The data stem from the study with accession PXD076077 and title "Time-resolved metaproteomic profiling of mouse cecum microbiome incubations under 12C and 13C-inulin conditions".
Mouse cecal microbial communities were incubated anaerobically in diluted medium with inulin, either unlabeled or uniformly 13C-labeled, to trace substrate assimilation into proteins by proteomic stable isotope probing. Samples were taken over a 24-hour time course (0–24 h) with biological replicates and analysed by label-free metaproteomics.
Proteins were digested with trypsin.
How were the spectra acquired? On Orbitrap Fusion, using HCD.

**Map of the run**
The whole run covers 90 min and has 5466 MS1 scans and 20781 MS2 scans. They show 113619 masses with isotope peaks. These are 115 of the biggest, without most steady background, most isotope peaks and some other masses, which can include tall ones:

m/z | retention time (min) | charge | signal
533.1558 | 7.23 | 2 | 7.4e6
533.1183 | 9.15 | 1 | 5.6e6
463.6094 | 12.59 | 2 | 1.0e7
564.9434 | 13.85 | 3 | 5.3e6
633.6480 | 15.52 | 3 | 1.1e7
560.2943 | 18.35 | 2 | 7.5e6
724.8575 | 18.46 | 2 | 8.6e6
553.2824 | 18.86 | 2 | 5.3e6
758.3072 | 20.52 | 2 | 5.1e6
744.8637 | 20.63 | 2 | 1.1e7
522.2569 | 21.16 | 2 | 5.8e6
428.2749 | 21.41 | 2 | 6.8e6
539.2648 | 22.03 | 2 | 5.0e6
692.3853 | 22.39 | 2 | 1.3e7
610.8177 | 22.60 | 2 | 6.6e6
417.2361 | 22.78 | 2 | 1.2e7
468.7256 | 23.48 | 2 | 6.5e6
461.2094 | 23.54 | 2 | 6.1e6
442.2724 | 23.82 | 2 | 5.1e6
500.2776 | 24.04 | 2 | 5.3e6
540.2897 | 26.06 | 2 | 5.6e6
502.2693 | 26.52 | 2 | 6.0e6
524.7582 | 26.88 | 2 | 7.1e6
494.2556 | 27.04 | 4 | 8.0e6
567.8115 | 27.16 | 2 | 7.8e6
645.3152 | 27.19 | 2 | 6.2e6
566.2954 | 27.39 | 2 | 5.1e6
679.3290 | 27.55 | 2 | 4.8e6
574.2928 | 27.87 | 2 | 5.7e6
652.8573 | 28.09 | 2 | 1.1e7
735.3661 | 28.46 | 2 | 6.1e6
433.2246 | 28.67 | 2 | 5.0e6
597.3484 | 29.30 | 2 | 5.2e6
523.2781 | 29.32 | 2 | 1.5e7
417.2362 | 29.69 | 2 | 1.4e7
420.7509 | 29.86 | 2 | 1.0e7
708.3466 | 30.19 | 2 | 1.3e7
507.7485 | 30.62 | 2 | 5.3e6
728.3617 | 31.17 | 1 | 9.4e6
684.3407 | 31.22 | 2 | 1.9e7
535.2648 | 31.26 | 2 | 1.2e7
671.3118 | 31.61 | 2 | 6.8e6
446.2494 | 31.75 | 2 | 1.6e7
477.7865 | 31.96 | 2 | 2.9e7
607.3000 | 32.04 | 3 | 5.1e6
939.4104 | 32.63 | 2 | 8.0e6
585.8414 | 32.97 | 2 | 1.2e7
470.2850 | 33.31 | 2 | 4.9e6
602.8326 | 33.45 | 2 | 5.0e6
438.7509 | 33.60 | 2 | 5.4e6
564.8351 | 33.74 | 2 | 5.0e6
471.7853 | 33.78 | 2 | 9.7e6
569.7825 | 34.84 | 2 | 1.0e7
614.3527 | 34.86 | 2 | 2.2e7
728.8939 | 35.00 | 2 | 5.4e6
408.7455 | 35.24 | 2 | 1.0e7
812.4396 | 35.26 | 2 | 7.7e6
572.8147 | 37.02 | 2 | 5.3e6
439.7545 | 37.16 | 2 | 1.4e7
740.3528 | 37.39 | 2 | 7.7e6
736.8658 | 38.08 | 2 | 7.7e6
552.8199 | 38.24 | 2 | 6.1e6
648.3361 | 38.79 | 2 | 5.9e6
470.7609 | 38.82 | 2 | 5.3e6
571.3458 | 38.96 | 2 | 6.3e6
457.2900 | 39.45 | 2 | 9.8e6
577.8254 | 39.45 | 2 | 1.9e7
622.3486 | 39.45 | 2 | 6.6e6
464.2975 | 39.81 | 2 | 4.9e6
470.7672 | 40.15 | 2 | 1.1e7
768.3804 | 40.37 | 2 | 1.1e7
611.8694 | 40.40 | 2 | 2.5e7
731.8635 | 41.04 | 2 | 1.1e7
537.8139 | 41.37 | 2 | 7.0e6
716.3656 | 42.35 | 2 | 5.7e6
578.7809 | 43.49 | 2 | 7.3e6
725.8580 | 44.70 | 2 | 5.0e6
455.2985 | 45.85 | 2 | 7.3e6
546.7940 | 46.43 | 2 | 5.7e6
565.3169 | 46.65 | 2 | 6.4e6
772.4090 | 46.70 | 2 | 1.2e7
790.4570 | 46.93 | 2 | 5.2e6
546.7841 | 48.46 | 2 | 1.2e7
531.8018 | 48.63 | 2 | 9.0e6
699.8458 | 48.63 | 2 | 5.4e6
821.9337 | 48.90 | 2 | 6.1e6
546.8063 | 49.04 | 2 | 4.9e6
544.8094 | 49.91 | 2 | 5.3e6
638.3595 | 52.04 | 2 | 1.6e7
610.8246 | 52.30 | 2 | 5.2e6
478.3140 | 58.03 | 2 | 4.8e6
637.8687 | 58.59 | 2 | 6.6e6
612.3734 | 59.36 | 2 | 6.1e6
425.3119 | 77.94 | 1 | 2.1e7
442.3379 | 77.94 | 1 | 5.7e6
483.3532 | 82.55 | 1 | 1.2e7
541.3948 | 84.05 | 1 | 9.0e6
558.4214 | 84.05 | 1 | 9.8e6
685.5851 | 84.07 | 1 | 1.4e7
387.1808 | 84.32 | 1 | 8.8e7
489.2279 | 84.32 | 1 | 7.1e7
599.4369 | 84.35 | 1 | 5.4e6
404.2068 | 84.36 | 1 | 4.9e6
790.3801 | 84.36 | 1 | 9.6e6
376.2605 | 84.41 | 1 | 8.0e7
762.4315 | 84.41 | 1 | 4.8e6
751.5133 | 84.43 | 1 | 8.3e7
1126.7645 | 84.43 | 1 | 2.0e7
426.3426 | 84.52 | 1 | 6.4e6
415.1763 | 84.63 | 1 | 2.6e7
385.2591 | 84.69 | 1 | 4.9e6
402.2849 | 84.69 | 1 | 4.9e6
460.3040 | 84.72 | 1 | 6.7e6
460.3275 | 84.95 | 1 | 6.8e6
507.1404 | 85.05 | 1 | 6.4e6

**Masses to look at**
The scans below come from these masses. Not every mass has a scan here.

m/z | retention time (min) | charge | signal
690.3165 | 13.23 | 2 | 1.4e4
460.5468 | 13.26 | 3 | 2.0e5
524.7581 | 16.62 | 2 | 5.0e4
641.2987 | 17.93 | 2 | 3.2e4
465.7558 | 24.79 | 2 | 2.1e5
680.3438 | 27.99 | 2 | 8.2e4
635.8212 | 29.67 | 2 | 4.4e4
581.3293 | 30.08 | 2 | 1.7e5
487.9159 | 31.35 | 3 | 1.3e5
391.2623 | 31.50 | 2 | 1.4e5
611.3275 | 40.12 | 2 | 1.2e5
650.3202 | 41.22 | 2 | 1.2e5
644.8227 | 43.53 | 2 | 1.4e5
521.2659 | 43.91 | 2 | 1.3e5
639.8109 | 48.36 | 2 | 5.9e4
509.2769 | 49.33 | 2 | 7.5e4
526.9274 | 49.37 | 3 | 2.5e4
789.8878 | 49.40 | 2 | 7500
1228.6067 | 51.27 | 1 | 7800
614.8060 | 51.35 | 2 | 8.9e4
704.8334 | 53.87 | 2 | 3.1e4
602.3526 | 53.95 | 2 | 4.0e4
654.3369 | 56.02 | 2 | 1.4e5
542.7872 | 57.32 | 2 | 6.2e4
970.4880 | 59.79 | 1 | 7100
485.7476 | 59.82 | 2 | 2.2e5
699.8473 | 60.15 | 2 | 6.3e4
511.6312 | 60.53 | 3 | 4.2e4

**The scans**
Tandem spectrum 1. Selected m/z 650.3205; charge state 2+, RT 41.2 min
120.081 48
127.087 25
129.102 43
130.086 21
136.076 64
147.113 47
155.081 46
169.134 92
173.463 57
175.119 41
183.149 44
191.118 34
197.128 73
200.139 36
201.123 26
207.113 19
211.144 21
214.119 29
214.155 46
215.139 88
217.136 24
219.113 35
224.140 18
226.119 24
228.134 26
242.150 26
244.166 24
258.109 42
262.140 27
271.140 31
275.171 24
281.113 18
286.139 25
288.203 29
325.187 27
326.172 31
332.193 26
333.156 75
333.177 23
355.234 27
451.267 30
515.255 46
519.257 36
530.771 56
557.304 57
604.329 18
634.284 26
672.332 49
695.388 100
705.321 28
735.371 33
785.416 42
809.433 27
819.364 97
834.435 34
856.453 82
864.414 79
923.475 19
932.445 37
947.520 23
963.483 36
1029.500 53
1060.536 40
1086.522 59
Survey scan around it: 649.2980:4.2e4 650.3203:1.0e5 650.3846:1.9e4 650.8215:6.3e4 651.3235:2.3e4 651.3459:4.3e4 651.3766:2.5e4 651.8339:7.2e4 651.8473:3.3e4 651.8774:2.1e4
Top candidate: GGVGPINADWADK (confident)
Ion assignments: y7 (819.364), y10 (1086.522), y9 (1029.500), y1 (147.113), y9^2+ (515.255), y1-H2O (129.102), y8 (932.445), y4 (519.257), b4 (271.140), b3 (214.119), y6 (705.321), y2 (262.140), PIN internal (325.187), y5 (634.284), y3 (333.177), y1-NH3 (130.086)

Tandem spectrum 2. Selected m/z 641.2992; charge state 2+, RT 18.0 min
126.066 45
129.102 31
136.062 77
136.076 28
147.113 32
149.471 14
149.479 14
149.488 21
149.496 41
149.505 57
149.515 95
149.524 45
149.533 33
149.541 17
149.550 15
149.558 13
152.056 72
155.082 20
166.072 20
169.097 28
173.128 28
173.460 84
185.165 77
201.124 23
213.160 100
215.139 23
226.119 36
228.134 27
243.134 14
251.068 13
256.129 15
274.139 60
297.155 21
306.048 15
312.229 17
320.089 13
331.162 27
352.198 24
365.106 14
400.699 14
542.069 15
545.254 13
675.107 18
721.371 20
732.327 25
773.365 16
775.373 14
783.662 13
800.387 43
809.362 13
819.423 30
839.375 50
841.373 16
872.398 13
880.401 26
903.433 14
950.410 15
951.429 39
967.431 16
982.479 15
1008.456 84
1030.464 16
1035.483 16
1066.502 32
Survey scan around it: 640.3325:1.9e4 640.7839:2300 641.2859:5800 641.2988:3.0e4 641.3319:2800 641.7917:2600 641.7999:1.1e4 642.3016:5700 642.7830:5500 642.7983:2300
Top candidate: TLHPDNMAAGPAS (confident)
Ion assignments: b10 (1008.456), y3 (274.139), b9 (951.429), y4 (331.162), b8 (880.401), b3 (352.198), b2 (215.139), y3-H2O (256.129), b7 (809.362)

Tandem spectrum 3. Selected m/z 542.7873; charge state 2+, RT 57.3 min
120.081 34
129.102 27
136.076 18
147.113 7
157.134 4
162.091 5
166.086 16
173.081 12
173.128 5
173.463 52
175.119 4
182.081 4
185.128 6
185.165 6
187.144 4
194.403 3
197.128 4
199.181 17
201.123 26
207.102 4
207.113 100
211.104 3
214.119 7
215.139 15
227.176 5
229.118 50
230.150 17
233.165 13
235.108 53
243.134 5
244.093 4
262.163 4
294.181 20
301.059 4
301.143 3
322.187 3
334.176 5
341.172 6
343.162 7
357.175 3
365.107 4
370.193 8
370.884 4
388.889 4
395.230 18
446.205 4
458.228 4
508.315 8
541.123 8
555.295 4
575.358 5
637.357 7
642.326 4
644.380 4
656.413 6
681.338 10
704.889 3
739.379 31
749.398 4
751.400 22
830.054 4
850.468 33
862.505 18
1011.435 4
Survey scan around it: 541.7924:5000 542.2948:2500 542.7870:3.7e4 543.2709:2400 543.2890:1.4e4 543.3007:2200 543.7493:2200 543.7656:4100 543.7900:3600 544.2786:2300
Top candidate: SFVNEITKF (confident)
Ion assignments: a2 (207.113), b2 (235.108), imm(F) (120.081), y7 (850.468), y6 (751.400), y2 (294.181), y3 (395.230), y1 (166.086), y4 (508.315), VNE internal (343.162), y5 (637.357), b3 (334.176), NEIT internal (458.228), NEI internal (357.175)

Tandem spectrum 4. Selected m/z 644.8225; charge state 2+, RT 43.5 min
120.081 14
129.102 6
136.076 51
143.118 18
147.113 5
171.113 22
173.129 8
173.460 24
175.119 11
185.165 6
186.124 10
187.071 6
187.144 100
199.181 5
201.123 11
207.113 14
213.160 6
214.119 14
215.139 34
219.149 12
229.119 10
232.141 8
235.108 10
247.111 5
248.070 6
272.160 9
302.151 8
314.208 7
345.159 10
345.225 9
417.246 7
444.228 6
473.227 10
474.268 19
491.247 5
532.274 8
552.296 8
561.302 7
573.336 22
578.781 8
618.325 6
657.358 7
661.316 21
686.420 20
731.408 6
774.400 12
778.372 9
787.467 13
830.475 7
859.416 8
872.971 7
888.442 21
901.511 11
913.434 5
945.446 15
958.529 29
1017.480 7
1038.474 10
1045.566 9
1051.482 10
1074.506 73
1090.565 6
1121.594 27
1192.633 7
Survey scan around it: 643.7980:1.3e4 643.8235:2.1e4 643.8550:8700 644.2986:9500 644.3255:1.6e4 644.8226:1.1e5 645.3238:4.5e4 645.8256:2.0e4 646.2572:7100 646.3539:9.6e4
Top candidate: TLGENLEDLER (confident)
Ion assignments: a2 (187.144), y9 (1074.506), b2 (215.139), y7 (888.442), y5 (661.316), y6 (774.400), y1 (175.119), b3 (272.160), y4 (532.274), y8 (1017.480), y3 (417.246)

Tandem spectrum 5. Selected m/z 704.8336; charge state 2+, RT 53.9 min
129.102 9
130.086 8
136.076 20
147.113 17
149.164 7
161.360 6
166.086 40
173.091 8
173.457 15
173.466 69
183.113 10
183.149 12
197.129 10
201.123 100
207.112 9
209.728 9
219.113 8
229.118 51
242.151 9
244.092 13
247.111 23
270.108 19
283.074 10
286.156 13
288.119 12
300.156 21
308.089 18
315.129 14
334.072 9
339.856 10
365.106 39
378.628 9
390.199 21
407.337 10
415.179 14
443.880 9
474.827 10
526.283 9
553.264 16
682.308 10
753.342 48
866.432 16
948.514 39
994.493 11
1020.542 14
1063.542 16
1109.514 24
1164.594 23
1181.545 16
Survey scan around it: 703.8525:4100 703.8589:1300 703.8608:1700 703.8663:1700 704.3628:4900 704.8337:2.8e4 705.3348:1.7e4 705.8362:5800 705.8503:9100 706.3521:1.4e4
Top candidate: N[Deamidated]LADQLAEYGADK (confident)
Ion assignments: a2 (201.123), b2 (229.118), y7 (753.342), y10 (1109.514), y4 (390.199), b3 (300.156), imm(Y) (136.076), y1 (147.113), y5 (553.264), y8 (866.432), b4 (415.179), ADQ internal (315.129), DQ internal (244.092), y9 (994.493), y6 (682.308), y1-H2O (129.102), QL internal (242.151), y1-NH3 (130.086)

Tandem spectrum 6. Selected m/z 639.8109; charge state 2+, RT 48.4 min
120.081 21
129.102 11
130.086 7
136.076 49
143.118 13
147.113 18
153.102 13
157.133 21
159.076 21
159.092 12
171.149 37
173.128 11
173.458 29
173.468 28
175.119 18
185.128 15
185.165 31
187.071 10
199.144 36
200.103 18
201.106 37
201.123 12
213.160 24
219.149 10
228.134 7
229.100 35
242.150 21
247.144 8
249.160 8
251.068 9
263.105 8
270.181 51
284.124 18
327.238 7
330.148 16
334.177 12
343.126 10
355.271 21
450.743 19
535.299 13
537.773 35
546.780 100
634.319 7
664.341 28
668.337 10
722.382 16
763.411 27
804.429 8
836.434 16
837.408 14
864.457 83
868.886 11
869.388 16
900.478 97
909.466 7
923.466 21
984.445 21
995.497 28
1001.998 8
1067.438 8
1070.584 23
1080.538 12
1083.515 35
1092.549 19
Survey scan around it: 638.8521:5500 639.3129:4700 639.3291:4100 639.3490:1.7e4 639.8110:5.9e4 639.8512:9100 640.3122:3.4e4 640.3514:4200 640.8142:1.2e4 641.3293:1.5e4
Top candidate: DAPMTVENFVR (confident)
Ion assignments: y9^2+ (546.780), y7 (864.457), y9-H2O^2+ (537.773), y8 (995.497), y5 (664.341), y6 (763.411), imm(F) (120.081), a2 (159.076), y9 (1092.549), y1 (175.119), b3 (284.124), PMT internal (330.148), y4 (535.299), b2 (187.071)

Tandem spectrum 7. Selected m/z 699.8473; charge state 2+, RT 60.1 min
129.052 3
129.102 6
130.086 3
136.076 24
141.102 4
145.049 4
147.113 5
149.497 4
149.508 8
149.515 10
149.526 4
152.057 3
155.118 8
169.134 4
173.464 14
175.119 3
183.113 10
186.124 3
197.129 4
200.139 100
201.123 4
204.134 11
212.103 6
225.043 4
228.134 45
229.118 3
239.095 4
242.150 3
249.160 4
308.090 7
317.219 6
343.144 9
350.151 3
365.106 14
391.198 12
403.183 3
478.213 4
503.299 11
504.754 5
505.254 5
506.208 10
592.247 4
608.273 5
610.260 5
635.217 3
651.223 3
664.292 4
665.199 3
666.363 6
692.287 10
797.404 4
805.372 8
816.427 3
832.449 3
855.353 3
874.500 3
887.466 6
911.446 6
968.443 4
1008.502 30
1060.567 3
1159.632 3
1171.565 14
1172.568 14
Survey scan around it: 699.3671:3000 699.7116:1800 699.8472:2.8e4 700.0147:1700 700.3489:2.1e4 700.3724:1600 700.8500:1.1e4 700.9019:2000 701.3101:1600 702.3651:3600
Top candidate: NIYPNMYWIGK (confident)
Ion assignments: a2 (200.139), b2 (228.134), y8 (1008.502), imm(Y) (136.076), y9 13C (1172.568), y9 (1171.565), b3 (391.198), y2 (204.134), y4 (503.299), PNMYW internal (692.287), YPNM internal (506.208), PNM internal (343.144), PNMYWI internal (805.372), y7 (911.446), PN internal (212.103), y5 (666.363), y3 (317.219), y1-H2O (129.102), y1 (147.113), y8^2+ 13C (505.254), y8^2+ (504.754), y6 (797.404), YW internal (350.151), y1-NH3 (130.086), y2-H2O (186.124)

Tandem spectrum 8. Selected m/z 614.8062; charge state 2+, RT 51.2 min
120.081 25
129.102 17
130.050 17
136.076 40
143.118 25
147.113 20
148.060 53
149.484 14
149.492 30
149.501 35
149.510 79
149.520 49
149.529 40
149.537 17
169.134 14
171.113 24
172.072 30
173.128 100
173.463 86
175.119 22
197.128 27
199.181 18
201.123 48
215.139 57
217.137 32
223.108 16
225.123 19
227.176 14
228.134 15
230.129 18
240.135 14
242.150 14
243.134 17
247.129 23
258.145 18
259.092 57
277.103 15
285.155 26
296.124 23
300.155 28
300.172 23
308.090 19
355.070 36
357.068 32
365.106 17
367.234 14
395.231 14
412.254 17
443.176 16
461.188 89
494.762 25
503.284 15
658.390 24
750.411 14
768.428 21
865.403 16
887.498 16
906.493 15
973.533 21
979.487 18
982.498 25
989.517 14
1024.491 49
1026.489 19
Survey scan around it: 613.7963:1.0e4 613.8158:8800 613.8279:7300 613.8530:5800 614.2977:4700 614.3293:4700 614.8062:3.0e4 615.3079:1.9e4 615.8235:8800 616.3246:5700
Top candidate: ELGLQLNPSEE (confident)
Ion assignments: y4 (461.188), y2-H2O (259.092), a2 (215.139), y1 (148.060), b3 (300.155), b7 (768.428), b2-H2O (225.123), LGLQ internal (412.254), b2 (243.134), y1-H2O (130.050), y4-H2O (443.176), y2 (277.103), b7-H2O (750.411), b4-H2O (395.231)

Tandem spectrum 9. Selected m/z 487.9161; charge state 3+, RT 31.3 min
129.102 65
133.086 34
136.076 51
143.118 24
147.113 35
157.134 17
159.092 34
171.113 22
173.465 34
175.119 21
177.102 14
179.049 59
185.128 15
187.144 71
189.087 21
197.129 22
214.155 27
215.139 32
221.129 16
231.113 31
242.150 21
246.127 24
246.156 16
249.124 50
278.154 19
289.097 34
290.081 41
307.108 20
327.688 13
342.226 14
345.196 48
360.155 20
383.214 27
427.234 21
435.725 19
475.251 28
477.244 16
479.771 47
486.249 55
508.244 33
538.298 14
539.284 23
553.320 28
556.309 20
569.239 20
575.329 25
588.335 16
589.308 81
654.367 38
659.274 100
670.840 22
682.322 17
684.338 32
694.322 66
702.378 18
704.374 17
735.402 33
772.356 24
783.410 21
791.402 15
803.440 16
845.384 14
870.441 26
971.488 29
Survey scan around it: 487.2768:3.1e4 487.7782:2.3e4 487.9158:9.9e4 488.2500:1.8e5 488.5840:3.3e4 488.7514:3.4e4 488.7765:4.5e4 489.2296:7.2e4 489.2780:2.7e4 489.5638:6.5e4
Top candidate: EFTITSETGIHAR (confident)
Ion assignments: y9^2+ (486.249), a2 (249.124), y6 (654.367), y9 (971.488), y5 (553.320), y3 (383.214), y8 (870.441), y1 (175.119), y7 (783.410), b3-H2O (360.155), y8^2+ (435.725), y9-H2O^2+ (477.244), y2 (246.156), y6^2+ (327.688)

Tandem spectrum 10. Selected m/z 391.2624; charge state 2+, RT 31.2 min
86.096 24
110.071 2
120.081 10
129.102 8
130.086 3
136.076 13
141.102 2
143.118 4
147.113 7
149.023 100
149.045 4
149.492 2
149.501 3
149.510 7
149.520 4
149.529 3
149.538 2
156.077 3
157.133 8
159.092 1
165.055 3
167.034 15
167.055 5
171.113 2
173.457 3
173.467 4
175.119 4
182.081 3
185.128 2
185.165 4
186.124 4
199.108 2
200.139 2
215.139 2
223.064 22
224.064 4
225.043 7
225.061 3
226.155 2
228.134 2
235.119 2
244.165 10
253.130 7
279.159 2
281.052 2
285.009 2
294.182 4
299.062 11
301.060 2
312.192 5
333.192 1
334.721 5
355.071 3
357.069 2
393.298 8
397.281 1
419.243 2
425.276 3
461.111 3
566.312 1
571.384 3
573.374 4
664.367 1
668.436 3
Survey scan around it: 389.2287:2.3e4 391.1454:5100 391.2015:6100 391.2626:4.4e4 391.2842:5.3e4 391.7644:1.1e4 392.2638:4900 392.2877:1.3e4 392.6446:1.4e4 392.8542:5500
Top candidate: IPTLIPK (probable)
Ion assignments: imm(L/I) (86.096), y2 (244.165), y1-H2O (129.102), y1 (147.113), b3 (312.192), y6^2+ (334.721), b3-H2O (294.182), y6 (668.436), y5 (571.384), b4 (425.276), y1-NH3 (130.086), y2-H2O (226.155), a4 (397.281)

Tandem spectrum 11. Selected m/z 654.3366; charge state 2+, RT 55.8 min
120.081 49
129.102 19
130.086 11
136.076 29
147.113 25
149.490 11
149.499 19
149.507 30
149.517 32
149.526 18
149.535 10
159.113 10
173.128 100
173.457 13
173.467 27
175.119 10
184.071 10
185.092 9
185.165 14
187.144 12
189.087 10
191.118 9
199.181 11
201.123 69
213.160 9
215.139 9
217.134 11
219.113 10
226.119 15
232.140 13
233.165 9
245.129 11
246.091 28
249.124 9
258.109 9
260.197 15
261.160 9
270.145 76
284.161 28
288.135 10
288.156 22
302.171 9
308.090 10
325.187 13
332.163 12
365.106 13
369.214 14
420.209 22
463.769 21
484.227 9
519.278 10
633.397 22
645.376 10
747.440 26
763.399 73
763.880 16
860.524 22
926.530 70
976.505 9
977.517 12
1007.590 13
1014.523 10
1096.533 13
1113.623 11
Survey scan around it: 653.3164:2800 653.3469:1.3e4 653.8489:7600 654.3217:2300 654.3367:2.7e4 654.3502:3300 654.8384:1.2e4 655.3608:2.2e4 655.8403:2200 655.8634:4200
Top candidate: SLMNVPFVTGDK (confident)
Ion assignments: a2 (173.128), y7 (763.399), b2 (201.123), imm(F) (120.081), y1 (147.113), y4 (420.209), y1-H2O (129.102), b3 (332.163), y1-NH3 (130.086), y5 (519.278), y9 (976.505)

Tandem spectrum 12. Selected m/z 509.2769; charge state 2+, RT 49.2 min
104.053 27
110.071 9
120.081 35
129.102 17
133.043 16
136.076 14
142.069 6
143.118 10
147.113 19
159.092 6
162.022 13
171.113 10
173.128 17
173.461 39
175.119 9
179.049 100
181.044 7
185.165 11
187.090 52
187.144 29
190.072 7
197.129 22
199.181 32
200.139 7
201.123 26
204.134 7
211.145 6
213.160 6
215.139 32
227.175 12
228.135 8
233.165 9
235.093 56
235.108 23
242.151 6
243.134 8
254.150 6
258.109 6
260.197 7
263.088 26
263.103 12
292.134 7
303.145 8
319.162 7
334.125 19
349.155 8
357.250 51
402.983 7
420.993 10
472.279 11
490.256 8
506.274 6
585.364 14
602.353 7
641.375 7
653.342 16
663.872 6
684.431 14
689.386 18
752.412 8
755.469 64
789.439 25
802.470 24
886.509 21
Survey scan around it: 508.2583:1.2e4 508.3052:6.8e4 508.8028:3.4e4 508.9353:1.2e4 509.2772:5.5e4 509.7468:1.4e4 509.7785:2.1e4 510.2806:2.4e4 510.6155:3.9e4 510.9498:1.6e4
Top candidate: MMAVLDPIK (confident)
Ion assignments: y7 (755.469), a2 (235.093), y3 (357.250), imm(M) (104.053), b2 (263.088), y8 (886.509), y1 (147.113), b3 (334.125), y1-H2O (129.102), y6 (684.431), y5 (585.364), y4 (472.279), y2 (260.197)

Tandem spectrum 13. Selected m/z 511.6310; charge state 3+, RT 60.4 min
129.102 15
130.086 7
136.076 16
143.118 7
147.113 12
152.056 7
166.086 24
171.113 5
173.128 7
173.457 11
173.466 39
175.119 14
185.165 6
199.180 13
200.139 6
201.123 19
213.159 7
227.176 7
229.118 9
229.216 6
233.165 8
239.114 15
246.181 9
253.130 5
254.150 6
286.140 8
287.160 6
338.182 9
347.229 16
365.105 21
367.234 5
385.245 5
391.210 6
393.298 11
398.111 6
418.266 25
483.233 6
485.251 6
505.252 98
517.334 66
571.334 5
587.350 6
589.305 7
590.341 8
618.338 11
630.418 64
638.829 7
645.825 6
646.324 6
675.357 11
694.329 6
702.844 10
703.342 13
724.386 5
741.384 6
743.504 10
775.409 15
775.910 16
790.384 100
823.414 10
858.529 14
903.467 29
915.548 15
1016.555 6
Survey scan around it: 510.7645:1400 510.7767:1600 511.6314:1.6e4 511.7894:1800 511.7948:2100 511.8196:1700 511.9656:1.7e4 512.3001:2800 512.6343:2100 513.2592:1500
Top candidate: no confident match

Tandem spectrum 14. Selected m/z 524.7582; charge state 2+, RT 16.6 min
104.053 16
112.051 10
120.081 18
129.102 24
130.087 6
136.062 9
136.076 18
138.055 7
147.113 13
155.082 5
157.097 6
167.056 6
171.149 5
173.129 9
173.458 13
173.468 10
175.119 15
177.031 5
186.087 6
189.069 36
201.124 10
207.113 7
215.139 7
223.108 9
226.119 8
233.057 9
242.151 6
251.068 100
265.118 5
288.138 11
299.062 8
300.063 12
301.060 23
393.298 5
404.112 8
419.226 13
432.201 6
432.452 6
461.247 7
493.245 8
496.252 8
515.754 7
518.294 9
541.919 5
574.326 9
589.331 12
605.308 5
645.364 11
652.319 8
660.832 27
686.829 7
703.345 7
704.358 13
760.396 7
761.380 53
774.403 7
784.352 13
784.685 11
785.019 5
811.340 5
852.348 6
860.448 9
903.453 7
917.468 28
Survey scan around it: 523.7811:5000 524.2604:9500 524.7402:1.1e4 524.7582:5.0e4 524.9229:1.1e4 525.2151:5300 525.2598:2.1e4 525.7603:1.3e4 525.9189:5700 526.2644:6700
Top candidate: MGVGDAVSNAK (confident)
Ion assignments: y8 (761.380), b2 (189.069), y10 (917.468), y1-H2O (129.102), imm(M) (104.053), y1 (147.113), y7 (704.358), y4 (419.226), y6 (589.331), b3 (288.138), y2-NH3 (201.124), y5 (518.294), y9 (860.448), p-H2O^2+ (515.754), y1-NH3 (130.087)

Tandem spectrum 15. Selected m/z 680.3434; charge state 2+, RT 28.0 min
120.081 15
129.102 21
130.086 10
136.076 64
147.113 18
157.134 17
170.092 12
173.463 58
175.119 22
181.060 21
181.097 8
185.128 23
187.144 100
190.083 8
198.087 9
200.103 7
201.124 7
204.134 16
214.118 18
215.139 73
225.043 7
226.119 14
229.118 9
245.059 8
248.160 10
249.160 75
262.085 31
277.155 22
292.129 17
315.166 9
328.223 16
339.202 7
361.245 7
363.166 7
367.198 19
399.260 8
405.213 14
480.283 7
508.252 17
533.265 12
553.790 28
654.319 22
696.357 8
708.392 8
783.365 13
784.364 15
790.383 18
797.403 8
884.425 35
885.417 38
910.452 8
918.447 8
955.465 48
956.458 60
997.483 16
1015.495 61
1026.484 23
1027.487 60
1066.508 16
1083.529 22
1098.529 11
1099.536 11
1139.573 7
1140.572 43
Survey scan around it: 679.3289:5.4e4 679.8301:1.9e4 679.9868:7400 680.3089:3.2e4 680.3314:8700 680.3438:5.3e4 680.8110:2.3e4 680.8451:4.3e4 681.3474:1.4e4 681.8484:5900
Top candidate: IYQASTSELYGK (confident)
Ion assignments: a2 (249.160), imm(Y) (136.076), y9 (955.465), b2 (277.155), y10 (1083.529), y1-H2O (129.102), y3 (367.198), y1 (147.113), y10-NH3 (1066.508), y2 (204.134), b3 (405.213), y10-H2O^2+ (533.265), y1-NH3 (130.086), y7 (797.403), y6 (696.357), YQA internal (363.166), y4 (480.283)
Another precursor seems to contribute: GGVEPQSENVWR (2+, m/z 679.33): y1 (175.119), b3 (214.118), y6 (790.383), y7 (918.447), y8 (1015.495)

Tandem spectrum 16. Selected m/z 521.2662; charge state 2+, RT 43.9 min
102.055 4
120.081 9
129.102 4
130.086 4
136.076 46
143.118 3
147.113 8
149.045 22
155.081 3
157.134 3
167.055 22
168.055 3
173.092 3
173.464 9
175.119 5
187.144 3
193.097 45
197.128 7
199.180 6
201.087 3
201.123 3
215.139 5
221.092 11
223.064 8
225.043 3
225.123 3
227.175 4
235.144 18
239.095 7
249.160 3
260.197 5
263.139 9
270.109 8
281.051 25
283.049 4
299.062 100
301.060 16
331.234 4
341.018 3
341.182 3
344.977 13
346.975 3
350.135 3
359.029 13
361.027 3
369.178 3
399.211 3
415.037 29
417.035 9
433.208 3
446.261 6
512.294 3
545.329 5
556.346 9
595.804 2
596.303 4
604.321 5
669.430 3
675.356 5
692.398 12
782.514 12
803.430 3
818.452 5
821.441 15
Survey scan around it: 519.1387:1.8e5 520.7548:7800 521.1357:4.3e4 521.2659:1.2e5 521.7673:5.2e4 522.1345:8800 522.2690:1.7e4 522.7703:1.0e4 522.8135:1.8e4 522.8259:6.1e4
Top candidate: GYEFVDAIK (confident)
Ion assignments: imm(Y) (136.076), a2 (193.097), y7 (821.441), y6 (692.398), b2 (221.092), imm(F) (120.081), y1 (147.113), y4 (446.261), y5 (545.329), y2 (260.197), y1-H2O (129.102), y1-NH3 (130.086), y3 (331.234), imm(E) (102.055), y7-H2O (803.430), b3 (350.135), FVDA internal (433.208)

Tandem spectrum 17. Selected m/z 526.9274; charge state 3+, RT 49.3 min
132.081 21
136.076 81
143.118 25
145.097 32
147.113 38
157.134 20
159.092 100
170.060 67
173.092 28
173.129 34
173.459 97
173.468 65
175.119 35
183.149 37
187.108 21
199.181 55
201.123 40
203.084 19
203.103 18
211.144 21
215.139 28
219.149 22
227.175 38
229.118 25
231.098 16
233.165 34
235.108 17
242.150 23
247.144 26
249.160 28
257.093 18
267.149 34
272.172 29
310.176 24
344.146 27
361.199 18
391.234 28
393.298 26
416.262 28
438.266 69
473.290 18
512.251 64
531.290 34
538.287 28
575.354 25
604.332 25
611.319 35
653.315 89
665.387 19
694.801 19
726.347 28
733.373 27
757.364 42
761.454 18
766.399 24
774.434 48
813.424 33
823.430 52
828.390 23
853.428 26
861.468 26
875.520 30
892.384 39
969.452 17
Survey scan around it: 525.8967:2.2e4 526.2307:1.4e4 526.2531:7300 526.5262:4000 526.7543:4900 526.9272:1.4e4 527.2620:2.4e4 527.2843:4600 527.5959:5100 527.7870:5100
Top candidate: KGYYVDSLDDLYK (confident)
Ion assignments: y5 (653.315), imm(Y) (136.076), b4 (512.251), y1 (147.113), b5 (611.319), y4 (538.287), b6 (726.347), y7 (853.428), y2 (310.176), y6 (766.399)

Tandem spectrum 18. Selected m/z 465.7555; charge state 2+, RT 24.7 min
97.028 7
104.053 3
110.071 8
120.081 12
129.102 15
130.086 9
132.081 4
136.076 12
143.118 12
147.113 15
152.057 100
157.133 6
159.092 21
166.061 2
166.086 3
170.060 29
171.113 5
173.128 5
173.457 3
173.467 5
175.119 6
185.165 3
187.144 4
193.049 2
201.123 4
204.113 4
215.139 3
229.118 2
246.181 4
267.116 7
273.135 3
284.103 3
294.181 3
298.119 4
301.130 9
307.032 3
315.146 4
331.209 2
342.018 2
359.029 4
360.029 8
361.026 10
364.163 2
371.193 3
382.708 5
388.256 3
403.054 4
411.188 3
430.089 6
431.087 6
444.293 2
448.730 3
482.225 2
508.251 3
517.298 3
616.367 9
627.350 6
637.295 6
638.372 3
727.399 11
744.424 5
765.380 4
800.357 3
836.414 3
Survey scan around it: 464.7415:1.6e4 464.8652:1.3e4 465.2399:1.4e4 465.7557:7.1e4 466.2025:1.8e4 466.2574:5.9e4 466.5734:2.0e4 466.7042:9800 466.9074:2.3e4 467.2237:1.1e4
Top candidate: WQVEQLK (likely); or WQVEAAVK (unlikely)
The fragments do not clearly separate these candidates.
Ion assignments under the best match: imm(W) (159.092), y1 (147.113), y1-H2O (129.102), y6-NH3 (727.399), y5 (616.367), y1-NH3 (130.086), y6 (744.424), b2 (315.146), b2-NH3 (298.119), y4 (517.298), y3 (388.256)

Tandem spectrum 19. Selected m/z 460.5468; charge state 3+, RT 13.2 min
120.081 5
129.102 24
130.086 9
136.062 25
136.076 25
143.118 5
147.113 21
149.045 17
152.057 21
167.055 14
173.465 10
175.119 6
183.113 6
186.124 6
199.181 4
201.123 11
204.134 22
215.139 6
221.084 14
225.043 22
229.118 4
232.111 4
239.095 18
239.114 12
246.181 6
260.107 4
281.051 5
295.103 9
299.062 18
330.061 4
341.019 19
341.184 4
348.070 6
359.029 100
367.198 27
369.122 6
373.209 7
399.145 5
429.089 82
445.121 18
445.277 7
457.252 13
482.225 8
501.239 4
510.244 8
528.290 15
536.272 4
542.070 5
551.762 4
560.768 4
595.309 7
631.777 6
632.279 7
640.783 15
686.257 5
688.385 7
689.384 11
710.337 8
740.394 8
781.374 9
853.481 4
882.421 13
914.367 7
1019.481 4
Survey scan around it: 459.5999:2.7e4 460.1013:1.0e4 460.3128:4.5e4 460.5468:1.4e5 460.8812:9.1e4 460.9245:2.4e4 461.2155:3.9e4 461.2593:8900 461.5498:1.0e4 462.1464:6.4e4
Top candidate: VC[Carbamidomethyl]THTADIDYGK (confident)
Ion assignments: y3 (367.198), imm(Y) (136.076), y1-H2O (129.102), y2 (204.134), y1 (147.113), y11^2+ (640.783), y8 (882.421), y1-NH3 (130.086), y7 (781.374), y4 (482.225), y6 (710.337), y9^2+ (510.244), y11-H2O^2+ 13C (632.279), y5 (595.309), y2-H2O (186.124), y11-H2O^2+ (631.777), C[Carbamidomethyl]TH internal (399.145), y10-H2O^2+ (551.762), y9 (1019.481), b2 (260.107), y9-H2O^2+ (501.239), y10^2+ (560.768), a2 (232.111)

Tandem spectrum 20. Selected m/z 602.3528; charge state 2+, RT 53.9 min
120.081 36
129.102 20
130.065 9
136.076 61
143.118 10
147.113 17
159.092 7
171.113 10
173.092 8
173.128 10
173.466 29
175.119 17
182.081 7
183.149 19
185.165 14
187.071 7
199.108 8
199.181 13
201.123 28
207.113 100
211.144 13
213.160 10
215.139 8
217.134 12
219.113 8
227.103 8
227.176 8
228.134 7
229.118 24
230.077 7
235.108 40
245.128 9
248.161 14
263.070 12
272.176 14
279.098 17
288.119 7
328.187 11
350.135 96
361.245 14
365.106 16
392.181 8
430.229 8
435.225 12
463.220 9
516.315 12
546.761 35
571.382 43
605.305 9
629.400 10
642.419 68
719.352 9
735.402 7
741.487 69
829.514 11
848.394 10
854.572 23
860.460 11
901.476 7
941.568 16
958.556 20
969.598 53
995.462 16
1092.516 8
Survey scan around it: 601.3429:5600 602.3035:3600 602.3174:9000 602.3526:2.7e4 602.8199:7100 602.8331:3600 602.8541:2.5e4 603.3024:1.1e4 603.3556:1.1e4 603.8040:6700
Top candidate: AYDLVAPILTK (confident)
Ion assignments: a2 (207.113), b3 (350.135), y7 (741.487), y6 (642.419), imm(Y) (136.076), y9 (969.598), y5 (571.382), b2 (235.108), DL-CO internal (201.123), DL internal (229.118), y8 (854.572), y1-H2O (129.102), PI-CO internal (183.149), y1 (147.113), YD internal (279.098), LV-CO internal (185.165), y2 (248.161), y3 (361.245), IL-CO internal (199.181), PI internal (211.144), a4 (435.225), DLV internal (328.187), LV internal (213.160), VA-CO internal (143.118), VA internal (171.113), b4 (463.220), YDL internal (392.181), IL internal (227.176), LT internal (215.139)

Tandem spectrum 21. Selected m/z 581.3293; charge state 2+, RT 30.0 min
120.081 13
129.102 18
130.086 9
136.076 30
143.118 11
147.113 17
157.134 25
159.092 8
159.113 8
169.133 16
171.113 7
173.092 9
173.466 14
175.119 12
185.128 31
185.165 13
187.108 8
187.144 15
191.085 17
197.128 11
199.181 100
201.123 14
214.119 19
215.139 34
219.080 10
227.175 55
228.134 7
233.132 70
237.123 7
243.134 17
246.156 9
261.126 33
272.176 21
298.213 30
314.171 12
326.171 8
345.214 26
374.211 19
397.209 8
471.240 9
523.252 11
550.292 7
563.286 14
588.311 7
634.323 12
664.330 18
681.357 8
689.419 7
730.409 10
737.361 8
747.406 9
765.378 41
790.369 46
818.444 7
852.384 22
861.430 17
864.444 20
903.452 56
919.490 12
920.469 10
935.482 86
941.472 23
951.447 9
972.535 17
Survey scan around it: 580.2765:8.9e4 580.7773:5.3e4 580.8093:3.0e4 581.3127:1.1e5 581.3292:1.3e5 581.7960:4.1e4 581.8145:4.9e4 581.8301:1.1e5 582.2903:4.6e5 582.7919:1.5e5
Top candidate: IIAVTGPEAYK (confident)
Ion assignments: a2 (199.181), y9 (935.482), b2 (227.175), y7 (765.378), imm(Y) (136.076), b3 (298.213), y8 (864.444), y1-H2O (129.102), y6 (664.330), y1 (147.113), y1-NH3 (130.086)

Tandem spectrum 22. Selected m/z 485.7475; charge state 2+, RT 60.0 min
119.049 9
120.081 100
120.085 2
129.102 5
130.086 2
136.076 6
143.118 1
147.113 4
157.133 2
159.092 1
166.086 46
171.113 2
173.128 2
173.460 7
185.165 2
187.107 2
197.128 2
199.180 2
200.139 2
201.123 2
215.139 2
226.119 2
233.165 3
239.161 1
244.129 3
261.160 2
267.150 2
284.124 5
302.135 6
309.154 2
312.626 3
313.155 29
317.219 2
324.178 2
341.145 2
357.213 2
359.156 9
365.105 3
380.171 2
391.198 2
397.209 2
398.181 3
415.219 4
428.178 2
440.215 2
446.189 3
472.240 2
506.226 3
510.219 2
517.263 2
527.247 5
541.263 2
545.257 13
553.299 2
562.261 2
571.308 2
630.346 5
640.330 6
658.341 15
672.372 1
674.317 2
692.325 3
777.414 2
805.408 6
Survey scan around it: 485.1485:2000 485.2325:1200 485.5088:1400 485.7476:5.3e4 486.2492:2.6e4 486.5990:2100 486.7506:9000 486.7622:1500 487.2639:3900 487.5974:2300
Top candidate: DKDSVIFF (confident)
Ion assignments: imm(F) (120.081), y1 (166.086), y2 (313.155), b6 (658.341), b5 (545.257), b3 (359.156), b6-H2O (640.330), DSV internal (302.135), b7 (805.408), a6 (630.346), b5-H2O (527.247), DSV-H2O internal (284.124), DSVI internal (415.219), IF-CO internal (233.165), b2 (244.129), b4 (446.189), a7 (777.414), b2-H2O (226.119), IF internal (261.160), b4-H2O (428.178), a5 (517.263), SV internal (187.107), b3-H2O (341.145)

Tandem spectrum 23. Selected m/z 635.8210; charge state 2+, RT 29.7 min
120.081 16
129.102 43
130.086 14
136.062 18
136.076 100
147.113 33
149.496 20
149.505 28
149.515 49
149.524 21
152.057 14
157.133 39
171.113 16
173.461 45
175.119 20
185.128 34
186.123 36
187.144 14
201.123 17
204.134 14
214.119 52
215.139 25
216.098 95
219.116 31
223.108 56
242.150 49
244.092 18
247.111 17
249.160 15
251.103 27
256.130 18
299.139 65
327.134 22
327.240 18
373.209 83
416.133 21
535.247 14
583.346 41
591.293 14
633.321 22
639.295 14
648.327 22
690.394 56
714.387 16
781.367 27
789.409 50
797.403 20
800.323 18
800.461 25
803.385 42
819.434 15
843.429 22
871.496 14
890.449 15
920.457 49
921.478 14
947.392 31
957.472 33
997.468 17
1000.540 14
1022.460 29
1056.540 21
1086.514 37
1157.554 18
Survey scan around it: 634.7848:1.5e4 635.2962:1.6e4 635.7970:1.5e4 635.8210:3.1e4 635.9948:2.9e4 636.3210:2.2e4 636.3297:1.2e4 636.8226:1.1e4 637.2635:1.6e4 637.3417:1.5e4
Top candidate: LADQEMPLPEK (confident)
Ion assignments: y3 (373.209), y1-H2O (129.102), y5 (583.346), a2 (157.133), y9 (1086.514), b2 (185.128), y1 (147.113), y7 (843.429), y10 (1157.554), y6 (714.387), y9-NH3^2+ (535.247), y1-NH3 (130.086)

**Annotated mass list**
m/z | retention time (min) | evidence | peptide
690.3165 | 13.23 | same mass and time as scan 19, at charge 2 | VC[Carbamidomethyl]THTADIDYGK
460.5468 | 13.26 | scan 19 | VC[Carbamidomethyl]THTADIDYGK
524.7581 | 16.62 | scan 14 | MGVGDAVSNAK
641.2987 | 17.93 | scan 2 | TLHPDNMAAGPAS
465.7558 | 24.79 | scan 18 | WQVEQLK (uncertain)
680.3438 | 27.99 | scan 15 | IYQASTSELYGK
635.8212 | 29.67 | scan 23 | LADQEMPLPEK
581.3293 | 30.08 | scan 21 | IIAVTGPEAYK
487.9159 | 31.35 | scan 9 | EFTITSETGIHAR
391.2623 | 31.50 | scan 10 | IPTLIPK
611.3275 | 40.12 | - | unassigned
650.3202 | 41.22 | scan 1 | GGVGPINADWADK
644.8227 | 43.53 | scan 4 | TLGENLEDLER
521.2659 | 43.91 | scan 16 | GYEFVDAIK
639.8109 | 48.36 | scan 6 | DAPMTVENFVR
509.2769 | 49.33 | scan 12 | MMAVLDPIK
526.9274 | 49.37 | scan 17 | KGYYVDSLDDLYK
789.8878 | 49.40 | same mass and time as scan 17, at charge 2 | KGYYVDSLDDLYK
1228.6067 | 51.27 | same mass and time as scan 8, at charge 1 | ELGLQLNPSEE
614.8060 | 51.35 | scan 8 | ELGLQLNPSEE
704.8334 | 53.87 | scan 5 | N[Deamidated]LADQLAEYGADK
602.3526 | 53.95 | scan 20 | AYDLVAPILTK
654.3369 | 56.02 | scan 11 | SLMNVPFVTGDK
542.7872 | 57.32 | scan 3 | SFVNEITKF
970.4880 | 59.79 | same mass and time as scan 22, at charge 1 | DKDSVIFF
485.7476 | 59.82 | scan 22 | DKDSVIFF
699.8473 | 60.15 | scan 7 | NIYPNMYWIGK
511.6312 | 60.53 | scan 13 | unassigned